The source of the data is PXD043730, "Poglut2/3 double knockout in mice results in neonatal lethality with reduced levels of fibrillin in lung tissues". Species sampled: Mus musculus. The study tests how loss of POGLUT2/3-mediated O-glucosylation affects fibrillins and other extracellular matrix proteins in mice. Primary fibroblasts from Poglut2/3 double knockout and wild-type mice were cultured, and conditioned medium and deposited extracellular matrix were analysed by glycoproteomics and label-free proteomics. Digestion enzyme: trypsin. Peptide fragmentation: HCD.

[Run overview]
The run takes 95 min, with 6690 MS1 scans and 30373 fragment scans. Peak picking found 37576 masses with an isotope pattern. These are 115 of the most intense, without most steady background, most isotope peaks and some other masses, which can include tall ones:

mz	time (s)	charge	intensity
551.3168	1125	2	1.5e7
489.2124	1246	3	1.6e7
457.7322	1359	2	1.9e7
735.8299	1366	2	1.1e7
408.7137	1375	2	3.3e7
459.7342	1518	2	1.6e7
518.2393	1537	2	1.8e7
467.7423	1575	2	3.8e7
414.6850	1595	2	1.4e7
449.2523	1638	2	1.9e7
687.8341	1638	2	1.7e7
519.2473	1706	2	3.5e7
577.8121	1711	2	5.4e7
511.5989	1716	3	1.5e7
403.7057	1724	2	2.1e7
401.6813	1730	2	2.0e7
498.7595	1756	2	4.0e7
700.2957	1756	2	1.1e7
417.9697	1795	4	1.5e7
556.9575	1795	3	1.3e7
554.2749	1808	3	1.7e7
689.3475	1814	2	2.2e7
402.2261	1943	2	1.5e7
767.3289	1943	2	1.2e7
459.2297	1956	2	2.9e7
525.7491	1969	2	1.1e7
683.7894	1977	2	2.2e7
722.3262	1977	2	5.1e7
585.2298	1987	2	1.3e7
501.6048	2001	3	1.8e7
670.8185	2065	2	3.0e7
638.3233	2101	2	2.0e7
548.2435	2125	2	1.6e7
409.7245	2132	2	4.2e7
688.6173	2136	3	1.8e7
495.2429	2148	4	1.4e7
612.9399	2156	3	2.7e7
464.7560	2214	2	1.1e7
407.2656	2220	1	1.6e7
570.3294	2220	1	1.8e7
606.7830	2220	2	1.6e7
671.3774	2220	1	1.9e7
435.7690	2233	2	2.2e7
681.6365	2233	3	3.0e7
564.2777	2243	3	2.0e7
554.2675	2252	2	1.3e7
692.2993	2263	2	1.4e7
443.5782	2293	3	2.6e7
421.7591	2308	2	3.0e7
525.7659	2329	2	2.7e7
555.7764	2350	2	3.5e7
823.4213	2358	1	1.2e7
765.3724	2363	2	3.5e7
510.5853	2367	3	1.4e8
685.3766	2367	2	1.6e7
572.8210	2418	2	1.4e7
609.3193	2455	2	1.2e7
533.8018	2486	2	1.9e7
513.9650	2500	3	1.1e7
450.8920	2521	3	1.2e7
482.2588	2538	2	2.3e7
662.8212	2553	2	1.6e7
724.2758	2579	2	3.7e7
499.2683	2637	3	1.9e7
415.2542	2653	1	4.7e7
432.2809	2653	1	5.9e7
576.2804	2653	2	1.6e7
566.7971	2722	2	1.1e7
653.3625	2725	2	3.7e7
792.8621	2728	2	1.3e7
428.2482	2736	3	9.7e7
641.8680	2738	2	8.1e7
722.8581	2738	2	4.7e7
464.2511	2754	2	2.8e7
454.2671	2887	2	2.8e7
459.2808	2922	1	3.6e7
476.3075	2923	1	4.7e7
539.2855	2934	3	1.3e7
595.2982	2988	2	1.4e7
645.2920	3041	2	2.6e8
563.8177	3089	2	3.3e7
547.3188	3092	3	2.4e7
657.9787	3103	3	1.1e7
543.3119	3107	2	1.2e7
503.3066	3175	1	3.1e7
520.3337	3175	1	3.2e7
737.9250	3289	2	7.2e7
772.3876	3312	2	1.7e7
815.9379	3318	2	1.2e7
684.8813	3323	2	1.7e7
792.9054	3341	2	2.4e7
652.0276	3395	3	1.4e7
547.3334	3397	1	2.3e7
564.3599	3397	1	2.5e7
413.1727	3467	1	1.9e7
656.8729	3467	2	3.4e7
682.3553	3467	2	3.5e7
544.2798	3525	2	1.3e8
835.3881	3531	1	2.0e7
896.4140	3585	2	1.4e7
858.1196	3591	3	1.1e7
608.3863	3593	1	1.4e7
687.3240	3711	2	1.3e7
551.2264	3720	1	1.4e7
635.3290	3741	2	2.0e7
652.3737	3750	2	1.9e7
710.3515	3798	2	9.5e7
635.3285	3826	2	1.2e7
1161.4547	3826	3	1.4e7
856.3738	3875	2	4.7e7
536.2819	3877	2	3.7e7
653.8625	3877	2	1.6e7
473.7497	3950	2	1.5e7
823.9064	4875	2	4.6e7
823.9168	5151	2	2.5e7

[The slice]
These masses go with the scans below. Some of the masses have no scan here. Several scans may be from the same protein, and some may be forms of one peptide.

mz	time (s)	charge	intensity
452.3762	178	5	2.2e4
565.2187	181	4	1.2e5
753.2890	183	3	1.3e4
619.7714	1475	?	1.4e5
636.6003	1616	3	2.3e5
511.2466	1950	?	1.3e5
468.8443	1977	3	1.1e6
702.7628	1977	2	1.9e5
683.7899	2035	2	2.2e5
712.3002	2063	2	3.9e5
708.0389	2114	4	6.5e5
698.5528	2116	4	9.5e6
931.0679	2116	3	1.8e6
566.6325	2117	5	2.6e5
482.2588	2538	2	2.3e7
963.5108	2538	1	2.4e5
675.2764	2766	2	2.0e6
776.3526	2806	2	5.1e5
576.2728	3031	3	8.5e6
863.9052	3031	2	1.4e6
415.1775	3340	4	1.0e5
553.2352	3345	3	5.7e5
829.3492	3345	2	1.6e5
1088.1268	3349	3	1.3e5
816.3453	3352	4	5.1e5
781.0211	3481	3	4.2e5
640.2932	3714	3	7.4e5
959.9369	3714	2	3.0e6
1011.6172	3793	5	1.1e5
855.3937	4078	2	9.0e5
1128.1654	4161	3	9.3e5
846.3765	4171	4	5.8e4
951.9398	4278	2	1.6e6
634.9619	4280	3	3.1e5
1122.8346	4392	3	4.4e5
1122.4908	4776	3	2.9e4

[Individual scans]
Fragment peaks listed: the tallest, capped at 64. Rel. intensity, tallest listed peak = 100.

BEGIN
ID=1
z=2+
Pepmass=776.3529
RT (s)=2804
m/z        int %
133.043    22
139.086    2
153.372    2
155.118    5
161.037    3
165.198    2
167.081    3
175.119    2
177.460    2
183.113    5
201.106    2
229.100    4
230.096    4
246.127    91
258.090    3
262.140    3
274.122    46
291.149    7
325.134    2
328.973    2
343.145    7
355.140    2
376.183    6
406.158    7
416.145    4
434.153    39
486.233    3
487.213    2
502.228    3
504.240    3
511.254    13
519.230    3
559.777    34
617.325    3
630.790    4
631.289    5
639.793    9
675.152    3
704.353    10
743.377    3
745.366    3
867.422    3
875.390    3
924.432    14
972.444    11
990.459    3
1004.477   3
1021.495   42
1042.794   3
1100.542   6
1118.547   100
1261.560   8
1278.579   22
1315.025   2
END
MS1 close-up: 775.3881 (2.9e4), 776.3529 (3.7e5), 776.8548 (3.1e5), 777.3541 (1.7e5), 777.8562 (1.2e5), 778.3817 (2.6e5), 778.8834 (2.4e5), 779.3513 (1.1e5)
Peak annotations: 262.140 [y2 +DK]; 376.183 [y3 +N]; 504.240 [y4 +Q]; 617.325 [y5 +L]; 704.353 [y6 +S]; 867.422 [y7 +Y]; 1021.495 [y9 +PG]; 511.254 [y9++]; 1118.547 [y10 +P]; 559.777 [y10++]; 1278.579 [y11 +C[Carbamidomethyl]]; 639.793 [y11++]; 274.122 [b2 +C[Carbamidomethyl]I]; 434.153 [b3 +C[Carbamidomethyl]]; 486.233 [y4-H2O]; 487.213 [y4-NH3]; 1004.477 [y9-NH3]; 1100.542 [y10-H2O]; 1261.560 [y11-NH3]; 630.790 [y11-H2O++]; 416.145 [b3-H2O]; 133.043 [a1]; 246.127 [a2]; 406.158 [a3]; 230.096 [int(C[Carbamidomethyl]P-CO)]; 258.090 [int(C[Carbamidomethyl]P)]; 355.140 [int(C[Carbamidomethyl]PP)]; 502.228 [int(PPGYS)]; 631.289 [y11-H2O++ isotope]
Putative peptide: C[Carbamidomethyl]IC[Carbamidomethyl]PPGYSLQNDK 0.99
Source protein: Fibrillin-1 (Fbn1, Q61554)

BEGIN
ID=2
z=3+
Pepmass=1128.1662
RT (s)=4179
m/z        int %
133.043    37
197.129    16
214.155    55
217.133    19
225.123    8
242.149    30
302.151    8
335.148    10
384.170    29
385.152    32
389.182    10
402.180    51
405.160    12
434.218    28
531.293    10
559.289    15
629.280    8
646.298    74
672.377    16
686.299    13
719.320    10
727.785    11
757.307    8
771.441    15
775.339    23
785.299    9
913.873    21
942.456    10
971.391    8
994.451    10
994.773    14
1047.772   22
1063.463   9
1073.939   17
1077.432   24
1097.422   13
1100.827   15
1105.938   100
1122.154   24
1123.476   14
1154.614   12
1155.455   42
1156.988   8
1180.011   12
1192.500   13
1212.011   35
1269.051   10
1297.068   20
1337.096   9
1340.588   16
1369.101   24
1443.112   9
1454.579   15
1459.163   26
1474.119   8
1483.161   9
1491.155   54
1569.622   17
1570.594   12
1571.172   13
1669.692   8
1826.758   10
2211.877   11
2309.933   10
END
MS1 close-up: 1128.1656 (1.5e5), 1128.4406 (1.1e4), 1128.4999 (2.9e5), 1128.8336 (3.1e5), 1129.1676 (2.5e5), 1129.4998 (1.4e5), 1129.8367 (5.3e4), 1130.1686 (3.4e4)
Peak annotations: 335.148 [y2 +C[Carbamidomethyl]R]; 434.218 [y3 +V]; 775.339 [y6 +EPD]; 1063.463 [y8 +C[Carbamidomethyl]K]; 1192.500 [y9 +E]; 1454.579 [y11 +M[Oxidation]D]; 727.785 [y11++]; 1569.622 [y12 +D]; 785.299 [y12++]; 1826.758 [y15 +SAV]; 913.873 [y15++]; 971.391 [y16++ +D]; 1077.432 [y18++ +PD]; 1105.938 [y19++ +G]; 2309.933 [y20 +V]; 1155.455 [y20++]; 1212.011 [y21++ +I]; 1297.068 [y23++ +GI]; 1340.588 [y24++ +S]; 1491.155 [y27++ +PFG]; 1571.172 [y28++ +C[Carbamidomethyl]]; 242.149 [b2 +QI]; 402.180 [b3 +C[Carbamidomethyl]]; 646.298 [b5 +PF]; 1369.101 [b25++]; 1073.939 [y19-CH4SO++]; 1097.422 [y19-NH3++]; 1123.476 [y20-CH4SO++]; 1180.011 [y21-CH4SO++]; 1459.163 [y27-CH4SO++]; 225.123 [b2-NH3]; 384.170 [b3-H2O]; 385.152 [b3-NH3]; 629.280 [b5-NH3]; 686.299 [b6-NH3]; 942.456 [b9-H2O]; 1154.614 [b11-H2O]; 214.155 [a2]; 1122.154 [precursor-H2O+++]; 302.151 [int(PFG)]; 389.182 [int(PFGS)]; 405.160 [int(C[Carbamidomethyl]PF)]; 559.289 [int(PFGSGI)]; 133.043 [immonium C(cam)]
Putative peptide: QIC[Carbamidomethyl]PFGSGIIVGPDDSAVDM[Oxidation]DEC[Carbamidomethyl]KEPDVC[Carbamidomethyl]R 0.99
Source protein: Fibrillin-1 (Fbn1, Q61554)

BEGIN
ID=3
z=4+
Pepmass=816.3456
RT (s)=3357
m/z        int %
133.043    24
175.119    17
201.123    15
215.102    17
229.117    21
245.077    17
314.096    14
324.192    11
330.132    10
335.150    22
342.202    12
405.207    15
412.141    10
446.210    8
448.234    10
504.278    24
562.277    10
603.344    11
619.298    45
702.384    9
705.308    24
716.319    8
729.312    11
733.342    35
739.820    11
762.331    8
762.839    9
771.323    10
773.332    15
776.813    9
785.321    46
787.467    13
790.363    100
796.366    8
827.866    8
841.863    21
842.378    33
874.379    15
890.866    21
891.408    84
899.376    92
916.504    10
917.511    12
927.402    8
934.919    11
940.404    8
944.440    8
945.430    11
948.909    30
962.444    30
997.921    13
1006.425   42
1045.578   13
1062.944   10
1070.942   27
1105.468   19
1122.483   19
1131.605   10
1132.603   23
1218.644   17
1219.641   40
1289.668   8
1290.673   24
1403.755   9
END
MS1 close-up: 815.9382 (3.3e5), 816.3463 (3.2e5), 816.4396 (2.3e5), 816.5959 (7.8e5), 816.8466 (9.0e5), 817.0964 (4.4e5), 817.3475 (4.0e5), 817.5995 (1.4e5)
Peak annotations: 175.119 [y1 +R]; 335.150 [y2 +C[Carbamidomethyl]]; 448.234 [y3 +L]; 562.277 [y4 +N]; 619.298 [y5 +G]; 733.342 [y6 +N]; 790.363 [y7 +G]; 891.408 [y8 +T]; 446.210 [y8++]; 962.444 [y9 +A]; 1122.483 [y10 +C[Carbamidomethyl]]; 412.141 [b3 +C[Carbamidomethyl]NH]; 729.312 [b6 +GFI]; 705.308 [b12++]; 785.321 [b13++ +C[Carbamidomethyl]]; 841.863 [b14++ +I]; 899.376 [b15++ +D]; 948.909 [b16++ +V]; 1006.425 [b17++ +D]; 1070.942 [b18++ +E]; 716.319 [y6-NH3]; 773.332 [y7-NH3]; 874.379 [y8-NH3]; 944.440 [y9-H2O]; 945.430 [y9-NH3]; 776.813 [b13-NH3++]; 890.866 [b15-NH3++]; 940.404 [b16-NH3++]; 133.043 [a1]; 201.123 [int(LS)]; 215.102 [int(DV)]; 245.077 [int(DE)]; 330.132 [int(DVD)]
Putative peptide: C[Carbamidomethyl]NHGFILSHNNDC[Carbamidomethyl]IDVDEC[Carbamidomethyl]ATGNGNLC[Carbamidomethyl]R 0.99
Source protein: Fibrillin-1 (Fbn1, Q61554)
Apparently also in the isolation window: EVLASSQEALVVTER (2+), giving 229.117 [b2]; 342.202 [b3]; 405.207 [y3]; 504.278 [y4]; 603.344 [y5]; 787.467 [y7]; 1131.605 [y10]; 1289.668 [y12]

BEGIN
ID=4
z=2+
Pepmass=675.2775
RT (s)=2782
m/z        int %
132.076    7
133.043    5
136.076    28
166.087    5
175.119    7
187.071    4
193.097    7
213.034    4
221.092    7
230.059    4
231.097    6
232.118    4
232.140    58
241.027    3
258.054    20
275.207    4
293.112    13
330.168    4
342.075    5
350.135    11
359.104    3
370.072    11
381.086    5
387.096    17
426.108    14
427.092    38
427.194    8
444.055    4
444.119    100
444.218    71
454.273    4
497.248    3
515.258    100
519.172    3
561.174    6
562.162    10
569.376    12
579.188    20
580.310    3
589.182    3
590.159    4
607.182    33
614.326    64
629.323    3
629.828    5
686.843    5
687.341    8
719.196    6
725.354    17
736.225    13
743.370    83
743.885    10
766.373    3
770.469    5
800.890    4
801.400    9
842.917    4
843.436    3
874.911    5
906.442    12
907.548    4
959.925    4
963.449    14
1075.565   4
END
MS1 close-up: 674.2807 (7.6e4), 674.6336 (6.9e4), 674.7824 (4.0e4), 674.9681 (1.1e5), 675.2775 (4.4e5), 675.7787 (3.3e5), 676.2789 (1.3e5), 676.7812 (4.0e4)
Peak annotations: 175.119 [y1 +R]; 232.140 [y2 +G]; 444.218 [y4 +PD]; 515.258 [y5 +A]; 614.326 [y6 +V]; 743.370 [y7 +E]; 963.449 [y9 +GY]; 258.054 [b2 +C[Carbamidomethyl]N[Ammonia-loss]]; 387.096 [b3 +E]; 444.119 [b4 +G]; 607.182 [b5 +Y]; 736.225 [b6 +E]; 427.194 [y4-NH3]; 497.248 [y5-H2O]; 725.354 [y7-H2O]; 241.027 [b2-NH3]; 370.072 [b3-NH3]; 426.108 [b4-H2O]; 427.092 [b4-NH3]; 590.159 [b5-NH3]; 719.196 [b6-NH3]; 133.043 [a1]; 230.059 [a2]; 359.104 [a3]; 579.188 [a5]; 187.071 [int(EG)]; 193.097 [int(GY-CO)]; 221.092 [int(GY)]; 293.112 [int(YE)]; 350.135 [int(EGY)]; 136.076 [immonium Y]
Putative peptide: C[Carbamidomethyl]N[Ammonia-loss]EGYEVAPDGR 0.75
Source protein: Fibrillin-1 (Fbn1, Q61554), if the peptide is right

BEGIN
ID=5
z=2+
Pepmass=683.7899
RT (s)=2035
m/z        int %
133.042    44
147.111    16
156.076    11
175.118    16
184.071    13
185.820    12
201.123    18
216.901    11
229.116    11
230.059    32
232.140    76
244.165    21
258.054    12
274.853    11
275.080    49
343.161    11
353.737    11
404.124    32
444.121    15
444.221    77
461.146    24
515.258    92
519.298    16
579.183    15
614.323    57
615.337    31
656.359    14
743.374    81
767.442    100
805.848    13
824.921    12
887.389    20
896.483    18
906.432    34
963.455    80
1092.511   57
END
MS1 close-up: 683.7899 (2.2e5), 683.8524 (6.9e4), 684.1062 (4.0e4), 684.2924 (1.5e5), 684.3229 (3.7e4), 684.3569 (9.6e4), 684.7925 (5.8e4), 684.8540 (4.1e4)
Peak annotations: 175.118 [y1 +R]; 232.140 [y2 +G]; 444.221 [y4 +PD]; 515.258 [y5 +A]; 614.323 [y6 +V]; 743.374 [y7 +E]; 906.432 [y8 +Y]; 963.455 [y9 +G]; 1092.511 [y10 +E]; 275.080 [b2 +C[Carbamidomethyl]N]; 404.124 [b3 +E]; 461.146 [b4 +G]; 258.054 [b2-NH3]; 444.121 [b4-NH3]; 133.042 [a1]
Putative peptide: C[Carbamidomethyl]NEGYEVAPDGR 0.99
Source protein: Fibrillin-1 (Fbn1, Q61554)

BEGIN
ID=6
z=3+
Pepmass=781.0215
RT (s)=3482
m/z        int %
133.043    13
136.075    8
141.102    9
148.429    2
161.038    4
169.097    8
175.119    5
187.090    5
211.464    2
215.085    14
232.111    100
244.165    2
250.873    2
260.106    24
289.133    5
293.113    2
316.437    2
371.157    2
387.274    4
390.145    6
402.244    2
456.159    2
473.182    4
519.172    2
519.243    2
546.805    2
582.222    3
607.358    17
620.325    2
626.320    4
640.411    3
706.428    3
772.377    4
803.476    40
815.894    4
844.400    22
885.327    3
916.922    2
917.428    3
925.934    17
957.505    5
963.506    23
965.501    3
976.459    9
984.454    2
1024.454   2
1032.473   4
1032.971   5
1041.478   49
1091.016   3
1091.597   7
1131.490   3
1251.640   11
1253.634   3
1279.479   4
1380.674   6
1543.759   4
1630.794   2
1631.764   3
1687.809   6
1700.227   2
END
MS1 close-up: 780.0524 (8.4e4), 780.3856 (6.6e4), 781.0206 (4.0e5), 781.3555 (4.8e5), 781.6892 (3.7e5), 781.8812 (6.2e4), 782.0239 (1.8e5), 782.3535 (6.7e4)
Peak annotations: nothing assigned
Putative peptide: unidentified

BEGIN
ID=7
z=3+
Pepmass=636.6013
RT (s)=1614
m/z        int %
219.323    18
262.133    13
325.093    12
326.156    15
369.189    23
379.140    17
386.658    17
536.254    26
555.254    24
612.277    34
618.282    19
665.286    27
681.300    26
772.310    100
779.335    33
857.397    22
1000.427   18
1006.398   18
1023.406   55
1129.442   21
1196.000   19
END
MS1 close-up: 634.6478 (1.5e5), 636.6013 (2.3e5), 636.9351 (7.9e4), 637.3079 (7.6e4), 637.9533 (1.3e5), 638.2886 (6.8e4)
Peak annotations: 536.254 [y4]; 665.286 [y5 +E]; 779.335 [y6 +N]; 1023.406 [y8 +DE]; 369.189 [b3 +RPD]; 555.254 [b5 +GE]; 612.277 [b6 +G]; 772.310 [b7 +C[Carbamidomethyl]]; 386.658 [b7++]; 1000.427 [b9 +ID]; 1129.442 [b10 +E]; 1006.398 [y8-NH3]
Putative peptide: RPDGEGC[Carbamidomethyl]IDENEC[Carbamidomethyl]QTK 0.99
Source protein: Fibrillin-1 (Fbn1, Q61554)

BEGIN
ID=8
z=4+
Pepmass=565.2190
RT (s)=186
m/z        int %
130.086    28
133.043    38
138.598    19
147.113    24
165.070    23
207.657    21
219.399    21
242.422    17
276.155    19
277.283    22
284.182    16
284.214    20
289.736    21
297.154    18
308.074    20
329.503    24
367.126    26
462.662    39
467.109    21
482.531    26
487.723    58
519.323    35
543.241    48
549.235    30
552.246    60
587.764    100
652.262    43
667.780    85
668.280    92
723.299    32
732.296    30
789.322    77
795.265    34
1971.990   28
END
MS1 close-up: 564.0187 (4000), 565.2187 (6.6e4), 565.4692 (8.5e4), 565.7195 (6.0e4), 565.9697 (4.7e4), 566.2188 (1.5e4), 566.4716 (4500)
Peak annotations: 147.113 [y1 +K]; 276.155 [y2 +E]; 652.262 [y5 +DC[Carbamidomethyl]T]; 789.322 [y6 +H]; 487.723 [y8++ +GK]; 552.246 [y9++ +E]; 587.764 [y10++ +A]; 667.780 [y11++ +C[Carbamidomethyl]]; 732.296 [y12++ +E]; 308.074 [b2 +M[Oxidation]C[Carbamidomethyl]]; 795.265 [b6]; 462.662 [b7++ +E]; 130.086 [y1-NH3]; 543.241 [y9-H2O++]; 723.299 [y12-H2O++]; 133.043 [immonium C(cam)]; 668.280 [y11++ isotope]
Putative peptide: M[Oxidation]C[Carbamidomethyl]KDEDEC[Carbamidomethyl]AEGKHDC[Carbamidomethyl]TEK 0.99
Source protein: Fibrillin-1 (Fbn1, Q61554)

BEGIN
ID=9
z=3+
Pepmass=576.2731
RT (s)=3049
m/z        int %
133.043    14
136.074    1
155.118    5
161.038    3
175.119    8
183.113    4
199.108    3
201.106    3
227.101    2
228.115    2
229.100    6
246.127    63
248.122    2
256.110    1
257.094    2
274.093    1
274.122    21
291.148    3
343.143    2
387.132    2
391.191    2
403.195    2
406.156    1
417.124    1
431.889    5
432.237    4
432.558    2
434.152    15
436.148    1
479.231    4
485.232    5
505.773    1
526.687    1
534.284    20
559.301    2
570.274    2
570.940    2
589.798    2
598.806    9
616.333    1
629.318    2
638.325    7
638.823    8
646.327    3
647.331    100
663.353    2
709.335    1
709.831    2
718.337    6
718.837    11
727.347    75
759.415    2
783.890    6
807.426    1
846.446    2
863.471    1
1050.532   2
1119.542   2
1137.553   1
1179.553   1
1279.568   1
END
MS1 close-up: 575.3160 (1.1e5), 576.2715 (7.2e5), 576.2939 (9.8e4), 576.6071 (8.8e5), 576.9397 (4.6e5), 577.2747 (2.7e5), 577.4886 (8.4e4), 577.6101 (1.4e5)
Peak annotations: 175.119 [y1 +R]; 663.353 [y6]; 863.471 [y8 +SL]; 432.237 [y8++]; 505.773 [y9++ +F]; 534.284 [y10++ +G]; 598.806 [y11++ +E]; 647.331 [y12++ +P]; 431.889 [y12+++]; 727.347 [y13++ +C[Carbamidomethyl]]; 485.232 [y13+++]; 783.890 [y14++ +L]; 274.122 [b2 +C[Carbamidomethyl]L]; 434.152 [b3 +C[Carbamidomethyl]]; 646.327 [y6-NH3]; 759.415 [y7-NH3]; 846.446 [y8-NH3]; 1050.532 [y10-NH3]; 589.798 [y11-H2O++]; 638.325 [y12-H2O++]; 638.823 [y12-NH3++]; 718.337 [y13-H2O++]; 718.837 [y13-NH3++]; 256.110 [b2-H2O]; 133.043 [a1]; 246.127 [a2]; 406.156 [a3]; 570.274 [precursor-H2O+++]; 199.108 [int(PE-CO)]; 227.101 [int(PE)]; 387.132 [int(C[Carbamidomethyl]PE)]
Putative peptide: C[Carbamidomethyl]LC[Carbamidomethyl]PEGFSLSSTGRR 0.99
Source protein: Fibrillin-1 (Fbn1, Q61554)

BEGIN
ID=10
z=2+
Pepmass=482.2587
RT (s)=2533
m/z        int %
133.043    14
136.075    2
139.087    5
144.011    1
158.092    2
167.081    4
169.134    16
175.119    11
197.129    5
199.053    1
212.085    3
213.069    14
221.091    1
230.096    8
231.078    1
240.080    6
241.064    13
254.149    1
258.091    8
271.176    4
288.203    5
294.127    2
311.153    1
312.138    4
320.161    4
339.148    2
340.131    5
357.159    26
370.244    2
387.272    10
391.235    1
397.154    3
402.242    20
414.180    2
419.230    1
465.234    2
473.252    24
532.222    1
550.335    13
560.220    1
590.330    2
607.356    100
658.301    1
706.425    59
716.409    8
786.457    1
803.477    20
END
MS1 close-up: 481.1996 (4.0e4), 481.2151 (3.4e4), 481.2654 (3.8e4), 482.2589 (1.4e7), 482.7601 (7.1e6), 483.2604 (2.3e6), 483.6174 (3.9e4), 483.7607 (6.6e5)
Peak annotations: 175.119 [y1 +R]; 288.203 [y2 +L]; 387.272 [y3 +V]; 550.335 [y4 +Y]; 607.356 [y5 +G]; 706.425 [y6 +V]; 803.477 [y7 +P]; 402.242 [y7++]; 258.091 [b2 +C[Carbamidomethyl]P]; 357.159 [b3 +V]; 414.180 [b4 +G]; 158.092 [y1-NH3]; 271.176 [y2-NH3]; 370.244 [y3-NH3]; 590.330 [y5-NH3]; 786.457 [y7-NH3]; 240.080 [b2-H2O]; 339.148 [b3-H2O]; 658.301 [b6-H2O]; 133.043 [a1]; 230.096 [a2]; 473.252 [precursor-H2O++]; 169.134 [int(PV-CO)]; 197.129 [int(PV)]; 221.091 [int(GY)]; 254.149 [int(PVG)]; 320.161 [int(VGY)]; 419.230 [int(VGYV)]; 136.075 [immonium Y]
Putative peptide: C[Carbamidomethyl]PVGYVLR 0.99
Source protein: Fibrillin-1 (Fbn1, Q61554)

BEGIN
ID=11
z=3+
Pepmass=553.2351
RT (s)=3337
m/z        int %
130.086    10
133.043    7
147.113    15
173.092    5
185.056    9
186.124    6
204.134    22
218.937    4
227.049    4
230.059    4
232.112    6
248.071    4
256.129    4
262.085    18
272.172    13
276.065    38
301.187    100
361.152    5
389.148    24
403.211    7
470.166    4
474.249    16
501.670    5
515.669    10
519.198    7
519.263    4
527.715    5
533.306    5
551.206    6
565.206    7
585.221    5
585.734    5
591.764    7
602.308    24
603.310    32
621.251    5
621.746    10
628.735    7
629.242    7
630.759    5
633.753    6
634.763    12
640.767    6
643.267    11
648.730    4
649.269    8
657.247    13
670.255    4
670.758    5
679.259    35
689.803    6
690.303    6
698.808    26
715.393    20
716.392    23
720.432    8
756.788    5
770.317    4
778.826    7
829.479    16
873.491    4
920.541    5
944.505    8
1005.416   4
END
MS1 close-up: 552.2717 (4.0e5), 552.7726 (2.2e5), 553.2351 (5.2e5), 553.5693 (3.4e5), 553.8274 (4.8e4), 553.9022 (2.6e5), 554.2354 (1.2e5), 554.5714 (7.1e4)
Peak annotations: 147.113 [y1 +K]; 204.134 [y2 +G]; 301.187 [y3 +P]; 591.764 [y10++]; 649.269 [y11++ +D]; 698.808 [y12++ +V]; 778.826 [y13++ +C[Carbamidomethyl]]; 262.085 [b2 +TC[Carbamidomethyl]]; 361.152 [b3 +V]; 130.086 [y1-NH3]; 186.124 [y2-H2O]; 689.803 [y12-H2O++]; 770.317 [y13-NH3++]; 133.043 [immonium C(cam)]; 690.303 [y12-H2O++ isotope]
Putative peptide: TC[Carbamidomethyl]VDINEC[Carbamidomethyl]VLDPGK with a calcium ion in place of two protons (+37.947 Da); the site is not settled 0.90
Source protein: Fibrillin-1 (Fbn1, Q61554)

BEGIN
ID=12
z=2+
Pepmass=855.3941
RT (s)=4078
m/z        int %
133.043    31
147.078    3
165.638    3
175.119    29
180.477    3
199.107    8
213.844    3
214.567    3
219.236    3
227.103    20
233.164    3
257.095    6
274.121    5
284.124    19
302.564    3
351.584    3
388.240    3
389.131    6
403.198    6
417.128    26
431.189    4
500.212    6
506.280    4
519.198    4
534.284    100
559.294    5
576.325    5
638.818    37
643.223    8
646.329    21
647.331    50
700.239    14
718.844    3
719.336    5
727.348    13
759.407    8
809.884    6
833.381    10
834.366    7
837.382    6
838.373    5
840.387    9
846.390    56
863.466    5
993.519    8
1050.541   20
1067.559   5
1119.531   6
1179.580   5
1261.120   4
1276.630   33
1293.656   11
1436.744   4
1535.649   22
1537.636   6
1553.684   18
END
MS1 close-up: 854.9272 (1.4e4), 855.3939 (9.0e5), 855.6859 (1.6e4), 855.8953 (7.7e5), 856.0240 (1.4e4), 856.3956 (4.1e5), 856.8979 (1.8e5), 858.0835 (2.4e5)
Compared with scan 9, the neutral mass is about 17.02 Da lighter. Recurring here: scan 9's y1, y8, y10++, y12++ and y13++. Moved by the same mass: that scan's b2 to 257.095, b3 to 417.128.
Peak annotations: 175.119 [y1 +R]; 388.240 [y3 +GR]; 576.325 [y5 +ST]; 863.466 [y8 +SLS]; 1067.559 [y10 +GF]; 534.284 [y10++]; 1293.656 [y12 +PE]; 647.331 [y12++]; 727.348 [y13++ +C[Carbamidomethyl]]; 257.095 [b2 +C[Pyro-carbamidomethyl]L]; 417.128 [b3 +C[Carbamidomethyl]]; 643.223 [b5 +PE]; 700.239 [b6 +G]; 1535.649 [b14]; 559.294 [y5-NH3]; 646.329 [y6-NH3]; 759.407 [y7-NH3]; 993.519 [y9-NH3]; 1050.541 [y10-NH3]; 1179.580 [y11-NH3]; 1276.630 [y12-NH3]; 638.818 [y12-NH3++]; 718.844 [y13-NH3++]; 389.131 [a3]; 846.390 [precursor-H2O++]; 199.107 [int(PE-CO)]; 227.103 [int(PE)]; 274.121 [int(LC[Carbamidomethyl])]; 284.124 [int(PEG)]; 431.189 [int(PEGF)]; 133.043 [immonium C(cam)]
Putative peptide: C[Pyro-carbamidomethyl]LC[Carbamidomethyl]PEGFSLSSTGRR 0.75
Source protein: Fibrillin-1 (Fbn1, Q61554), if the peptide is right

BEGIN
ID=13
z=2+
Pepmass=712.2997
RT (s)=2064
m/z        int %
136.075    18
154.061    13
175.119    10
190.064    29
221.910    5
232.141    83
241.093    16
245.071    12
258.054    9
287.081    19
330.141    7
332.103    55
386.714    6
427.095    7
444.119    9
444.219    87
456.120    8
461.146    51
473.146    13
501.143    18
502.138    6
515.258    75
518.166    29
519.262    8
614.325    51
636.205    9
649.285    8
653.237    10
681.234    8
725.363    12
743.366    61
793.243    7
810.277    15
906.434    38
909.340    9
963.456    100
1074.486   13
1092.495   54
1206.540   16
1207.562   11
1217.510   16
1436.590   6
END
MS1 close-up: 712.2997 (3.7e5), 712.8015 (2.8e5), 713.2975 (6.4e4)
Compared with scan 5, the neutral mass is about 57.02 Da heavier. The peaks in common include that scan's y2, y4, y5, y6, y7, y8, y9 and y10. Shifted by that mass: that scan's b2 to 332.103, b3 to 461.146, b4 to 518.166.
Peak annotations: 175.119 [y1 +R]; 232.141 [y2 +G]; 444.219 [y4 +PD]; 515.258 [y5 +A]; 614.325 [y6 +V]; 743.366 [y7 +E]; 906.434 [y8 +Y]; 963.456 [y9 +G]; 1092.495 [y10 +E]; 1206.540 [y11 +N]; 332.103 [b2 +[Carbamidomethyl]-C[Carbamidomethyl]N]; 461.146 [b3 +E]; 518.166 [b4 +G]; 681.234 [b5 +Y]; 810.277 [b6 +E]; 909.340 [b7 +V]; 330.141 [y3-NH3]; 725.363 [y7-H2O]; 1074.486 [y10-H2O]; 444.119 [b3-NH3]; 501.143 [b4-NH3]; 793.243 [b6-NH3]; 190.064 [a1]; 653.237 [a5]; 136.075 [immonium Y]
Putative peptide: [Carbamidomethyl]-C[Carbamidomethyl]NEGYEVAPDGR 0.90
Source protein: Fibrillin-1 (Fbn1, Q61554)

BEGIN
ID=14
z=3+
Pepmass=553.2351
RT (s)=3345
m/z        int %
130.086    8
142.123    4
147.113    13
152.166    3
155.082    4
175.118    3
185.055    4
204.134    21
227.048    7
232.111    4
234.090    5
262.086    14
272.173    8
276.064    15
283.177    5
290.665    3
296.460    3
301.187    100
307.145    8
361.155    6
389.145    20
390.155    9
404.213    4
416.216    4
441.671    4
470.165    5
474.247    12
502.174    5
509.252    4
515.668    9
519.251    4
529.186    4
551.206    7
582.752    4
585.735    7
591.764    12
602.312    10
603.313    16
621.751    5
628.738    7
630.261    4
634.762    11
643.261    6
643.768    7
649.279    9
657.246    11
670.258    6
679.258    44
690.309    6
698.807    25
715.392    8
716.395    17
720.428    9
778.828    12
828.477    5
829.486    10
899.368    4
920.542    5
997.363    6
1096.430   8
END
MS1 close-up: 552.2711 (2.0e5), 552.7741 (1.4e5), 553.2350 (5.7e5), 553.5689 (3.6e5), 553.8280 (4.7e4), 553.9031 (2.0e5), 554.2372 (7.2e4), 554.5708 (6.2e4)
The same precursor as scan 11 and at about the same time. Shared peaks include scan 11's b3, y1, y2, y3, y10++, y11++, y12++ and y13++.
Peak annotations: 147.113 [y1 +K]; 204.134 [y2 +G]; 301.187 [y3 +P]; 416.216 [y4 +D]; 591.764 [y10++]; 649.279 [y11++ +D]; 698.807 [y12++ +V]; 778.828 [y13++ +C[Carbamidomethyl]]; 262.086 [b2 +TC[Carbamidomethyl]]; 361.155 [b3 +V]; 130.086 [y1-NH3]; 283.177 [y3-H2O]; 582.752 [y10-H2O++]; 234.090 [a2]
Putative peptide: TC[Carbamidomethyl]VDINEC[Carbamidomethyl]VLDPGK, carrying a calcium ion in place of two protons (+37.947 Da) at an undetermined site 0.90
Source protein: Fibrillin-1 (Fbn1, Q61554)

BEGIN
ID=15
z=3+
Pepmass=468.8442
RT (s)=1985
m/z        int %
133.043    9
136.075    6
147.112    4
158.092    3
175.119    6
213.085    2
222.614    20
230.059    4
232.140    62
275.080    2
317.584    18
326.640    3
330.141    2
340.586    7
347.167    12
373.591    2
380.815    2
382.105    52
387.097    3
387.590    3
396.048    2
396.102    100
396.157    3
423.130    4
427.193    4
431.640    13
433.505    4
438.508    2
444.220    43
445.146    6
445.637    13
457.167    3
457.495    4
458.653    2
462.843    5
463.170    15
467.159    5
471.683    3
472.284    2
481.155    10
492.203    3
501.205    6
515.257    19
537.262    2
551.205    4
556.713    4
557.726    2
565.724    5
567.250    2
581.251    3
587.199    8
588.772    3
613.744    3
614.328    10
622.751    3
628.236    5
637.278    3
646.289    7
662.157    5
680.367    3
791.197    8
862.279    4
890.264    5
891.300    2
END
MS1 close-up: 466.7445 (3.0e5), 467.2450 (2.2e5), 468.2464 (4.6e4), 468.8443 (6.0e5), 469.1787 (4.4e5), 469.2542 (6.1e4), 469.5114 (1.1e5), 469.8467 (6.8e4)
Against scan 13, this peptide measures about 19.07 Da lighter. Recurring here: scan 13's y1, y2, y4, y5 and y6. Moved by the same mass: scan 13's b5 to 662.157, b6 to 791.197, b7 to 890.264.
Peak annotations: 175.119 [y1 +R]; 232.140 [y2 +G]; 347.167 [y3 +D]; 444.220 [y4 +P]; 222.614 [y4++]; 515.257 [y5 +A]; 614.328 [y6 +V]; 565.724 [y10++]; 622.751 [y11++ +N]; 275.080 [b2 +C[Carbamidomethyl]N]; 662.157 [b5 +E[Cation:Ca]GY]; 791.197 [b6 +E]; 890.264 [b7 +V]; 158.092 [y1-NH3]; 330.141 [y3-NH3]; 427.193 [y4-NH3]; 613.744 [y11-H2O++]; 133.043 [a1]; 462.843 [precursor-H2O+++]; 463.170 [precursor-NH3+++]; 213.085 [int(PD)]; 136.075 [immonium Y]
Putative peptide: C[Carbamidomethyl]NEGYEVAPDGR and a calcium ion in place of two protons (+37.947 Da), position not fixed by the fragments 0.90
Source protein: Fibrillin-1 (Fbn1, Q61554)

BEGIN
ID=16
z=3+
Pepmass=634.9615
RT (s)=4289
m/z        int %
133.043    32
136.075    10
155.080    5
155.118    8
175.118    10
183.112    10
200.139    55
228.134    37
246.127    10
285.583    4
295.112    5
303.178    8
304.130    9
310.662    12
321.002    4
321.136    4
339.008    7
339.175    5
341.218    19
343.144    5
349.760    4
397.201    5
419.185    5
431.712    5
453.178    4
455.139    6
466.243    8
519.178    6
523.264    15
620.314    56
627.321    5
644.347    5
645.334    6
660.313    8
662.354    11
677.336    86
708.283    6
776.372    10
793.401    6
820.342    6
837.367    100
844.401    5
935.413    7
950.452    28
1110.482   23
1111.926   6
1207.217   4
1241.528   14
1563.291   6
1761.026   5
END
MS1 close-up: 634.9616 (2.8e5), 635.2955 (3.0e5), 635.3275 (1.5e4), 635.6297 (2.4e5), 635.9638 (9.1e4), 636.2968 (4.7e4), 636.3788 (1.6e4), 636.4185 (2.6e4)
Peak annotations: 175.118 [y1 +R]; 303.178 [y2 +Q]; 466.243 [y3 +Y]; 523.264 [y4 +G]; 620.314 [y5 +P]; 310.662 [y5++]; 677.336 [y6 +G]; 339.175 [y6++]; 837.367 [y7 +C[Carbamidomethyl]]; 419.185 [y7++]; 950.452 [y8 +I]; 1110.482 [y9 +C[Carbamidomethyl]]; 1241.528 [y10 +M]; 228.134 [b2 +NL]; 341.218 [b3 +I]; 662.354 [b6 +GTY]; 793.401 [b7 +M]; 660.313 [y6-NH3]; 820.342 [y7-NH3]; 644.347 [b6-H2O]; 645.334 [b6-NH3]; 776.372 [b7-NH3]; 935.413 [b8-H2O]; 200.139 [a2]; 155.080 [int(GP)]; 295.112 [int(YM)]; 453.178 [int(GTYM)]; 455.139 [int(YMC[Carbamidomethyl])]; 133.043 [immonium C(cam)]; 136.075 [immonium Y]
Putative peptide: NLIGTYMC[Carbamidomethyl]IC[Carbamidomethyl]GPGYQR 0.99
Source protein: Fibrillin-1 (Fbn1, Q61554)

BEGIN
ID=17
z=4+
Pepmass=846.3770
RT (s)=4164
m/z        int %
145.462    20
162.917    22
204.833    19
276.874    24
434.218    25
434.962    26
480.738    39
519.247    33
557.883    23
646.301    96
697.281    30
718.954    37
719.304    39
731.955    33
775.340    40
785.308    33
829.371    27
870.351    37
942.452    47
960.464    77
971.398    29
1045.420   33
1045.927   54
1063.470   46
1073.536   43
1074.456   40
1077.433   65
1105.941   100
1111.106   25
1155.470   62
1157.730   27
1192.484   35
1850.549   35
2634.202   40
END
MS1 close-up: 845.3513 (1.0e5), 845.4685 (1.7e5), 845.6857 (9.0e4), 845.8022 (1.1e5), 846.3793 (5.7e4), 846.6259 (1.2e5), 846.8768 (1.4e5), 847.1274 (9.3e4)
The same neutral mass as scan 2, at another charge and at about the same time. Recurring here: scan 2's y3, y6, y8, y12++, y16++, y18++, y19++ and y20++.
Peak annotations: 434.218 [y3 +VC[Carbamidomethyl]R]; 775.340 [y6 +EPD]; 1063.470 [y8 +C[Carbamidomethyl]K]; 785.308 [y12++]; 870.351 [y14++ +AV]; 971.398 [y16++ +DS]; 1077.433 [y18++ +PD]; 1105.941 [y19++ +G]; 1155.470 [y20++ +V]; 646.301 [b5]; 960.464 [b9]; 1073.536 [b10 +I]; 829.371 [b8-H2O]; 942.452 [b9-H2O]
Putative peptide: QIC[Carbamidomethyl]PFGSGIIVGPDDSAVDM[Oxidation]DEC[Carbamidomethyl]KEPDVC[Carbamidomethyl]R 0.90
Source protein: Fibrillin-1 (Fbn1, Q61554)

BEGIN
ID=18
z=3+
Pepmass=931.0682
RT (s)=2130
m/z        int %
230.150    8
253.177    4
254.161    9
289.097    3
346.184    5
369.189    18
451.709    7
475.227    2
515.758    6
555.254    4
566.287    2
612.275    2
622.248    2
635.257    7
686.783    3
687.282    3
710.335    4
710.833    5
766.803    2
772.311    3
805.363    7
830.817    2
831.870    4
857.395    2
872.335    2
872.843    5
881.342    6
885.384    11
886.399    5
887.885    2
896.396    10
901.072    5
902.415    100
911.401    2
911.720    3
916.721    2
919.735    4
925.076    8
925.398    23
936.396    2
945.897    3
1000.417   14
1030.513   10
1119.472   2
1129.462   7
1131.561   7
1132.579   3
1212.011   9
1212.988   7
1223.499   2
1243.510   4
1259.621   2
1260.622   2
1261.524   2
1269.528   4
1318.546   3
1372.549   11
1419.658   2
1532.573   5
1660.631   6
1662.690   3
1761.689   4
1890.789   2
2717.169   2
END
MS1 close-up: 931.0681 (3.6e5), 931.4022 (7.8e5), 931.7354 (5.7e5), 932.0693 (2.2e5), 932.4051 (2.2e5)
Relative to scan 7, the neutral mass is about 883.40 Da heavier. Shared peaks include that scan's b3, b5, b6, b7, b9 and b10. Moved by the same mass: that scan's y4 to 1419.658 (y12 here).
Peak annotations: 346.184 [y3 +NGR]; 475.227 [y4 +E]; 635.257 [y5 +C[Carbamidomethyl]]; 805.363 [y7 +GI]; 902.415 [y8 +P]; 451.709 [y8++]; 1030.513 [y9 +K]; 515.758 [y9++]; 1131.561 [y10 +T]; 566.287 [y10++]; 1259.621 [y11 +Q]; 1419.658 [y12 +C[Carbamidomethyl]]; 710.335 [y12++]; 831.870 [y14++ +NE]; 896.396 [y15++ +E]; 1212.011 [y21++]; 1269.528 [y22++ +D]; 254.161 [b2 +RP]; 369.189 [b3 +D]; 555.254 [b5 +GE]; 612.275 [b6 +G]; 772.311 [b7 +C[Carbamidomethyl]]; 885.384 [b8 +I]; 1000.417 [b9 +D]; 1129.462 [b10 +E]; 1243.510 [b11 +N]; 622.248 [b11++]; 1372.549 [b12 +E]; 686.783 [b12++]; 1532.573 [b13 +C[Carbamidomethyl]]; 766.803 [b13++]; 1660.631 [b14 +Q]; 830.817 [b14++]; 1761.689 [b15 +T]; 881.342 [b15++]; 1223.499 [b21++]; 887.885 [y15-NH3++]; 872.335 [b15-H2O++]; 872.843 [b15-NH3++]; 936.396 [b16-H2O++]; 857.395 [a8]; 925.076 [precursor-H2O+++]; 925.398 [precursor-NH3+++]; 230.150 [int(TK)]; 289.097 [int(C[Carbamidomethyl]Q)]; 687.282 [b12++ isotope]; 710.833 [y12++ isotope]; 1260.622 [y11 isotope]
Putative peptide: RPDGEGC[Carbamidomethyl]IDENEC[Carbamidomethyl]QTKPGIC[Carbamidomethyl]ENGR 0.99
Source protein: Fibrillin-1 (Fbn1, Q61554)

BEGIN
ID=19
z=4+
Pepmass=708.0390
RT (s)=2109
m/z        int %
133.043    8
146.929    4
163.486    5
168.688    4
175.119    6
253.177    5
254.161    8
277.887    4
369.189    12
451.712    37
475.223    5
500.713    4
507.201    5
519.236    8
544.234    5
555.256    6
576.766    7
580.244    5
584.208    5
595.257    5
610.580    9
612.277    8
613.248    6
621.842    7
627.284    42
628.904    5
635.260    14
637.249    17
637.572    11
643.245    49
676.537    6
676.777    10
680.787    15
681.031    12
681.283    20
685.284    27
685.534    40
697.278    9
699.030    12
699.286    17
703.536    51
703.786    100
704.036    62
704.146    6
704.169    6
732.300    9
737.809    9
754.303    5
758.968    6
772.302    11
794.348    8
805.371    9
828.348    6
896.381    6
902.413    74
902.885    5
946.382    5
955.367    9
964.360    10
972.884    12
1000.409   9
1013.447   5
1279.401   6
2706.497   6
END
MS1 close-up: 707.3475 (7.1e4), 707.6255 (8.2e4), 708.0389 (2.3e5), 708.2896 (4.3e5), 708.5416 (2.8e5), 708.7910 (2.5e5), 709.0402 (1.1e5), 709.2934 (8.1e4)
Relative to scan 18, the neutral mass is about 37.94 Da heavier. Shared peaks include scan 18's b6, b7, b9, y4, y5, y7, y8 and y8++.
Peak annotations: 175.119 [y1 +R]; 475.223 [y4 +ENG]; 635.260 [y5 +C[Carbamidomethyl]]; 805.371 [y7 +GI]; 902.413 [y8 +P]; 451.712 [y8++]; 610.580 [y15+++]; 972.884 [y16++ +D]; 758.968 [y19+++ +GC[Carbamidomethyl]I]; 254.161 [b2 +RP]; 369.189 [b3 +D]; 555.256 [b5 +GE]; 612.277 [b6 +G]; 772.302 [b7 +C[Carbamidomethyl]]; 1000.409 [b9 +ID]; 500.713 [b9++]; 584.208 [b10++ +E[Cation:Ca]]; 964.360 [b16++]; 643.245 [b16+++]; 732.300 [b19+++ +PGI]; 595.257 [b6-NH3]; 754.303 [b7-H2O]; 955.367 [b16-H2O++]; 703.536 [precursor-H2O++++]; 703.786 [precursor-NH3++++]; 133.043 [immonium C(cam)]; 704.036 [precursor-NH3++++ isotope]
Putative peptide: RPDGEGC[Carbamidomethyl]IDENEC[Carbamidomethyl]QTKPGIC[Carbamidomethyl]ENGR with a calcium ion in place of two protons (+37.947 Da); the site is not settled 0.90
Source protein: Fibrillin-1 (Fbn1, Q61554)

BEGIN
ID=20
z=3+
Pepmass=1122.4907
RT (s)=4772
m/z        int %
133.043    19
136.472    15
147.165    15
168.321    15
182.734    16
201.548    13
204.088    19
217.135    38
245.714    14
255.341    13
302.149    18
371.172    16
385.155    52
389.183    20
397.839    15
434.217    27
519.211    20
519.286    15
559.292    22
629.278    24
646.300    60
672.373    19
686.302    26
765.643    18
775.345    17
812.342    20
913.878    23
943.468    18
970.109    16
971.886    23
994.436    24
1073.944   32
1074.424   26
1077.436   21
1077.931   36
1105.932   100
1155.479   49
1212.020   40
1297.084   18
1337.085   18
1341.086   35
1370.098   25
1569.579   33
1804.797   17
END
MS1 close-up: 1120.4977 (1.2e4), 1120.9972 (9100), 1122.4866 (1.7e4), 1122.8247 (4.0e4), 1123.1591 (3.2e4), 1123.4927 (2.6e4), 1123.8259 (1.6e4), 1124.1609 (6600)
Relative to scan 2, this peptide measures about 17.03 Da lighter. Recurring here: that scan's y3, y6, y15++, y18++, y19++, y20++, y21++ and y23++. Shifted by that mass: scan 2's b3 to 385.155, b5 to 629.278.
Peak annotations: 434.217 [y3 +VC[Carbamidomethyl]R]; 646.300 [y5 +PD]; 775.345 [y6 +E]; 913.878 [y15++]; 1077.436 [y18++ +PDD]; 1105.932 [y19++ +G]; 1155.479 [y20++ +V]; 1212.020 [y21++ +I]; 1297.084 [y23++ +GI]; 994.436 [y27+++]; 385.155 [b3 +[Gln->pyro-Glu]-QIC[Carbamidomethyl]]; 629.278 [b5 +PF]; 686.302 [b6 +G]; 1073.944 [y19-CH4SO++]; 812.342 [b8-H2O]; 302.149 [int(PFG)]; 389.183 [int(PFGS)]; 559.292 [int(PFGSGI)]; 133.043 [immonium C(cam)]; 1077.931 [y18++ isotope]
Putative peptide: [Gln->pyro-Glu]-QIC[Carbamidomethyl]PFGSGIIVGPDDSAVDM[Oxidation]DEC[Carbamidomethyl]KEPDVC[Carbamidomethyl]R 0.90
Source protein: Fibrillin-1 (Fbn1, Q61554)

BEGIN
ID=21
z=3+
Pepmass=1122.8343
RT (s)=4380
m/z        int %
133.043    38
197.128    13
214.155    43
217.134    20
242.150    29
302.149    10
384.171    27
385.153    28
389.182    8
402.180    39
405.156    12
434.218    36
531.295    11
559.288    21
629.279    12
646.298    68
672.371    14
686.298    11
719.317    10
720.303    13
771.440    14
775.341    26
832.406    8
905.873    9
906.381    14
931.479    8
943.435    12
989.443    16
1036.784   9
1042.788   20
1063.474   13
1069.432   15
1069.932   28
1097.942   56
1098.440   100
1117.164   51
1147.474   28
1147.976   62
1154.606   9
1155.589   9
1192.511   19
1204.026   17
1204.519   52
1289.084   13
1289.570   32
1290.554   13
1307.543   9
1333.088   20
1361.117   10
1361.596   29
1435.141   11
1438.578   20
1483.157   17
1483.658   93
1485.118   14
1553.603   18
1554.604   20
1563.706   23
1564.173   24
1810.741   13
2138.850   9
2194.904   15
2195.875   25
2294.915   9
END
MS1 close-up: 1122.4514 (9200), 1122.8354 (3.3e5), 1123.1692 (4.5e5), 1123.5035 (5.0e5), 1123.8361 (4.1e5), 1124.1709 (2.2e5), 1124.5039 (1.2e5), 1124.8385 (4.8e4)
Against scan 2, this peptide measures about 16.00 Da lighter. The peaks in common include that scan's b2, b3, b5, y3, y6, y8 and y9. Moved by the same mass, divided by the ion's charge: scan 2's b25++ to 1361.117, y11 to 1438.578, y12 to 1553.603, y15 to 1810.741, y15++ to 905.873.
Peak annotations: 434.218 [y3 +VC[Carbamidomethyl]R]; 775.341 [y6 +EPD]; 1063.474 [y8 +C[Carbamidomethyl]K]; 1192.511 [y9 +E]; 1307.543 [y10 +D]; 1438.578 [y11 +M]; 1553.603 [y12 +D]; 1810.741 [y15 +SAV]; 905.873 [y15++]; 1069.432 [y18++ +PDD]; 2194.904 [y19 +G]; 1097.942 [y19++]; 1147.474 [y20++ +V]; 1204.026 [y21++ +I]; 1289.084 [y23++ +GI]; 1483.157 [y27++]; 242.150 [b2 +QI]; 402.180 [b3 +C[Carbamidomethyl]]; 646.298 [b5 +PF]; 1361.117 [b25++]; 384.171 [b3-H2O]; 385.153 [b3-NH3]; 629.279 [b5-NH3]; 686.298 [b6-NH3]; 943.435 [b9-NH3]; 1154.606 [b11-H2O]; 1155.589 [b11-NH3]; 214.155 [a2]; 1117.164 [precursor-NH3+++]; 302.149 [int(PFG)]; 389.182 [int(PFGS)]; 559.288 [int(PFGSGI)]; 133.043 [immonium C(cam)]; 906.381 [y15++ isotope]; 1069.932 [y18++ isotope]; 1098.440 [y19++ isotope]; 1147.976 [y20++ isotope]; 1554.604 [y12 isotope]
Putative peptide: QIC[Carbamidomethyl]PFGSGIIVGPDDSAVDMDEC[Carbamidomethyl]KEPDVC[Carbamidomethyl]R 0.99
Source protein: Fibrillin-1 (Fbn1, Q61554)

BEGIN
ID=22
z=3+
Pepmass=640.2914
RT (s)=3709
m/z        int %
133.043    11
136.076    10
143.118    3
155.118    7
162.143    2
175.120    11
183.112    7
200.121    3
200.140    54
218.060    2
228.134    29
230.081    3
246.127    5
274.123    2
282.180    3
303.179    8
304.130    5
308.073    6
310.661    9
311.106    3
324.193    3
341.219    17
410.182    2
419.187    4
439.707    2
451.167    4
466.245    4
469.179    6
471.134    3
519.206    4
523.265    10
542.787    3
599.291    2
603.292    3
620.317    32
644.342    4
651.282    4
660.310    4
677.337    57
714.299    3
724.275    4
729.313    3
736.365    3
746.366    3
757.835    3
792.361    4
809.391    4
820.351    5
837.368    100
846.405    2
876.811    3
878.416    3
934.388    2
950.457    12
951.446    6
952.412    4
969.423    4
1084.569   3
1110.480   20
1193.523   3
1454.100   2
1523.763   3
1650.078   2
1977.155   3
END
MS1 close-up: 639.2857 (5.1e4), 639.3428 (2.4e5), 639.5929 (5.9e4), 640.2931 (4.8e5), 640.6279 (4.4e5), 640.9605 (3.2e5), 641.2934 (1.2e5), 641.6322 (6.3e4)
Compared with scan 16, this peptide measures about 15.99 Da heavier. Recurring here: scan 16's y4, y5, y5++, y6, y7, y7++, y8 and y9. Moved by the same mass: scan 16's b7 to 809.391.
Peak annotations: 175.120 [y1 +R]; 303.179 [y2 +Q]; 466.245 [y3 +Y]; 523.265 [y4 +G]; 620.317 [y5 +P]; 310.661 [y5++]; 677.337 [y6 +G]; 837.368 [y7 +C[Carbamidomethyl]]; 419.187 [y7++]; 950.457 [y8 +I]; 1110.480 [y9 +C[Carbamidomethyl]]; 228.134 [b2 +NL]; 341.219 [b3 +I]; 809.391 [b7]; 969.423 [b8 +C[Carbamidomethyl]]; 603.292 [y5-NH3]; 660.310 [y6-NH3]; 820.351 [y7-NH3]; 1193.523 [y10-CH4SO]; 324.193 [b3-NH3]; 644.342 [b6-H2O]; 792.361 [b7-NH3]; 200.140 [a2]; 218.060 [int(C[Carbamidomethyl]G)]; 246.127 [int(C[Carbamidomethyl]I-CO)]; 274.123 [int(C[Carbamidomethyl]I)]; 308.073 [int(M[Oxidation]C[Carbamidomethyl])]; 311.106 [int(YM[Oxidation])]; 469.179 [int(GTYM[Oxidation])]; 471.134 [int(YM[Oxidation]C[Carbamidomethyl])]; 133.043 [immonium C(cam)]; 136.076 [immonium Y]
Putative peptide: NLIGTYM[Oxidation]C[Carbamidomethyl]IC[Carbamidomethyl]GPGYQR 0.99
Source protein: Fibrillin-1 (Fbn1, Q61554)

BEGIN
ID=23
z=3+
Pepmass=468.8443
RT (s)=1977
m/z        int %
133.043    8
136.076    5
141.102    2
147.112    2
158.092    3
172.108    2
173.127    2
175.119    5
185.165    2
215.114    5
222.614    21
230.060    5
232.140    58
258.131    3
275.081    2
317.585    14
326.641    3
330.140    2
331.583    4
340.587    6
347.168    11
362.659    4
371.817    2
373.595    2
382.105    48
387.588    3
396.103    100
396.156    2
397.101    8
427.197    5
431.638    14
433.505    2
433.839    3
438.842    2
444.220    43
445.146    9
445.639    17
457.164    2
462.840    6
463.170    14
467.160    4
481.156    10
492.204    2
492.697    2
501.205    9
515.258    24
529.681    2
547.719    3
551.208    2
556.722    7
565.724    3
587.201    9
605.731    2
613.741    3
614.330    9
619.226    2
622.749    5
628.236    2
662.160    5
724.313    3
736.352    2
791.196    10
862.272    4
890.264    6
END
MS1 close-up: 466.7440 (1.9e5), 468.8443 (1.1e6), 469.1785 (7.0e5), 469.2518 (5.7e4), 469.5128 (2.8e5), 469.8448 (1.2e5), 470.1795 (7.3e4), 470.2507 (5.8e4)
The same precursor as scan 15 and at about the same time. The peaks in common include that scan's y2, y3, y4, y4++, y5, y6, y10++ and y11++.
Peak annotations: 175.119 [y1 +R]; 232.140 [y2 +G]; 347.168 [y3 +D]; 444.220 [y4 +P]; 222.614 [y4++]; 515.258 [y5 +A]; 258.131 [y5++]; 614.330 [y6 +V]; 565.724 [y10++]; 622.749 [y11++ +N]; 275.081 [b2 +C[Carbamidomethyl]N]; 662.160 [b5 +E[Cation:Ca]GY]; 791.196 [b6 +E]; 890.264 [b7 +V]; 158.092 [y1-NH3]; 215.114 [y2-NH3]; 330.140 [y3-NH3]; 427.197 [y4-NH3]; 556.722 [y10-H2O++]; 613.741 [y11-H2O++]; 133.043 [a1]; 862.272 [a7]; 462.840 [precursor-H2O+++]; 463.170 [precursor-NH3+++]; 136.076 [immonium Y]
Putative peptide: C[Carbamidomethyl]NEGYEVAPDGR, carrying a calcium ion in place of two protons (+37.947 Da) at an undetermined site 0.90
Source protein: Fibrillin-1 (Fbn1, Q61554)

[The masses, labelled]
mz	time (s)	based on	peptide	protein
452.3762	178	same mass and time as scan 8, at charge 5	M[Oxidation]C[Carbamidomethyl]KDEDEC[Carbamidomethyl]AEGKHDC[Carbamidomethyl]TEK	Fbn1
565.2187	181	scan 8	M[Oxidation]C[Carbamidomethyl]KDEDEC[Carbamidomethyl]AEGKHDC[Carbamidomethyl]TEK	Fbn1
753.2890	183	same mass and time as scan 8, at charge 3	M[Oxidation]C[Carbamidomethyl]KDEDEC[Carbamidomethyl]AEGKHDC[Carbamidomethyl]TEK	Fbn1
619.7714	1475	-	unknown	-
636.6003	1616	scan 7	RPDGEGC[Carbamidomethyl]IDENEC[Carbamidomethyl]QTK	Fbn1
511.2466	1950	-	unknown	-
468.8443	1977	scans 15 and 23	C[Carbamidomethyl]NEGYEVAPDGR and a calcium ion in place of two protons (+37.947 Da), position not fixed by the fragments	Fbn1
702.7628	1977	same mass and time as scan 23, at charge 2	C[Carbamidomethyl]NEGYEVAPDGR with a calcium ion in place of two protons (+37.947 Da); the site is not settled	Fbn1
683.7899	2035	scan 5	C[Carbamidomethyl]NEGYEVAPDGR	Fbn1
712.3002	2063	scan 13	[Carbamidomethyl]-C[Carbamidomethyl]NEGYEVAPDGR	Fbn1
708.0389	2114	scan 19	RPDGEGC[Carbamidomethyl]IDENEC[Carbamidomethyl]QTKPGIC[Carbamidomethyl]ENGR + a calcium ion in place of two protons (+37.947 Da) (site open)	Fbn1
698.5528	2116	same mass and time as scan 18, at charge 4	RPDGEGC[Carbamidomethyl]IDENEC[Carbamidomethyl]QTKPGIC[Carbamidomethyl]ENGR	Fbn1
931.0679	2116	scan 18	RPDGEGC[Carbamidomethyl]IDENEC[Carbamidomethyl]QTKPGIC[Carbamidomethyl]ENGR	Fbn1
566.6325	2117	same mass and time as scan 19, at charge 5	RPDGEGC[Carbamidomethyl]IDENEC[Carbamidomethyl]QTKPGIC[Carbamidomethyl]ENGR and a calcium ion in place of two protons (+37.947 Da), position not fixed by the fragments	Fbn1
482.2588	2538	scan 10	C[Carbamidomethyl]PVGYVLR	Fbn1
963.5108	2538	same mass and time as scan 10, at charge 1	C[Carbamidomethyl]PVGYVLR	Fbn1
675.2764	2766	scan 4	C[Carbamidomethyl]N[Ammonia-loss]EGYEVAPDGR (uncertain)	Fbn1, if the peptide is right
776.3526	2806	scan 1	C[Carbamidomethyl]IC[Carbamidomethyl]PPGYSLQNDK	Fbn1
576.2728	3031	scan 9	C[Carbamidomethyl]LC[Carbamidomethyl]PEGFSLSSTGRR	Fbn1
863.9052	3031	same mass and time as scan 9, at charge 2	C[Carbamidomethyl]LC[Carbamidomethyl]PEGFSLSSTGRR	Fbn1
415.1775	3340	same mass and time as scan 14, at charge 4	TC[Carbamidomethyl]VDINEC[Carbamidomethyl]VLDPGK with a calcium ion in place of two protons (+37.947 Da) (unlocalised)	Fbn1
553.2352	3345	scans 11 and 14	TC[Carbamidomethyl]VDINEC[Carbamidomethyl]VLDPGK plus a calcium ion in place of two protons (+37.947 Da), site not determined	Fbn1
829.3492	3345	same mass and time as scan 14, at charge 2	TC[Carbamidomethyl]VDINEC[Carbamidomethyl]VLDPGK with a calcium ion in place of two protons (+37.947 Da); the site is not settled	Fbn1
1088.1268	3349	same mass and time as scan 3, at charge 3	C[Carbamidomethyl]NHGFILSHNNDC[Carbamidomethyl]IDVDEC[Carbamidomethyl]ATGNGNLC[Carbamidomethyl]R	Fbn1
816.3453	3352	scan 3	C[Carbamidomethyl]NHGFILSHNNDC[Carbamidomethyl]IDVDEC[Carbamidomethyl]ATGNGNLC[Carbamidomethyl]R	Fbn1
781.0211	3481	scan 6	unknown	-
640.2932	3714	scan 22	NLIGTYM[Oxidation]C[Carbamidomethyl]IC[Carbamidomethyl]GPGYQR	Fbn1
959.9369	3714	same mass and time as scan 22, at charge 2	NLIGTYM[Oxidation]C[Carbamidomethyl]IC[Carbamidomethyl]GPGYQR	Fbn1
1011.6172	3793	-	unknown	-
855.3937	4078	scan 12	C[Pyro-carbamidomethyl]LC[Carbamidomethyl]PEGFSLSSTGRR (uncertain)	Fbn1, if the peptide is right
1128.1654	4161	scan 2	QIC[Carbamidomethyl]PFGSGIIVGPDDSAVDM[Oxidation]DEC[Carbamidomethyl]KEPDVC[Carbamidomethyl]R	Fbn1
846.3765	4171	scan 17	QIC[Carbamidomethyl]PFGSGIIVGPDDSAVDM[Oxidation]DEC[Carbamidomethyl]KEPDVC[Carbamidomethyl]R	Fbn1
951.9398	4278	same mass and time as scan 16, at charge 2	NLIGTYMC[Carbamidomethyl]IC[Carbamidomethyl]GPGYQR	Fbn1
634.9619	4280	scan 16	NLIGTYMC[Carbamidomethyl]IC[Carbamidomethyl]GPGYQR	Fbn1
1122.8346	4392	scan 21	QIC[Carbamidomethyl]PFGSGIIVGPDDSAVDMDEC[Carbamidomethyl]KEPDVC[Carbamidomethyl]R	Fbn1
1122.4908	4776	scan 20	[Gln->pyro-Glu]-QIC[Carbamidomethyl]PFGSGIIVGPDDSAVDM[Oxidation]DEC[Carbamidomethyl]KEPDVC[Carbamidomethyl]R	Fbn1

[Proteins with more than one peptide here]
- Scans 1, 2, 3, 5, 7, 8, 9, 10, 11, 13, 14, 15, 16, 17, 18, 19, 20, 21, 22 and 23: 11 peptides of Fibrillin-1 (Fbn1, Q61554). These scans cover residues 1918-1945, 1960-1985, 2000-2012, 2040-2054, 2111-2140, 2234-2241, 2246-2263 and 2269-2308 of its 2873 residues. Scans 4 and 12 may belong here too.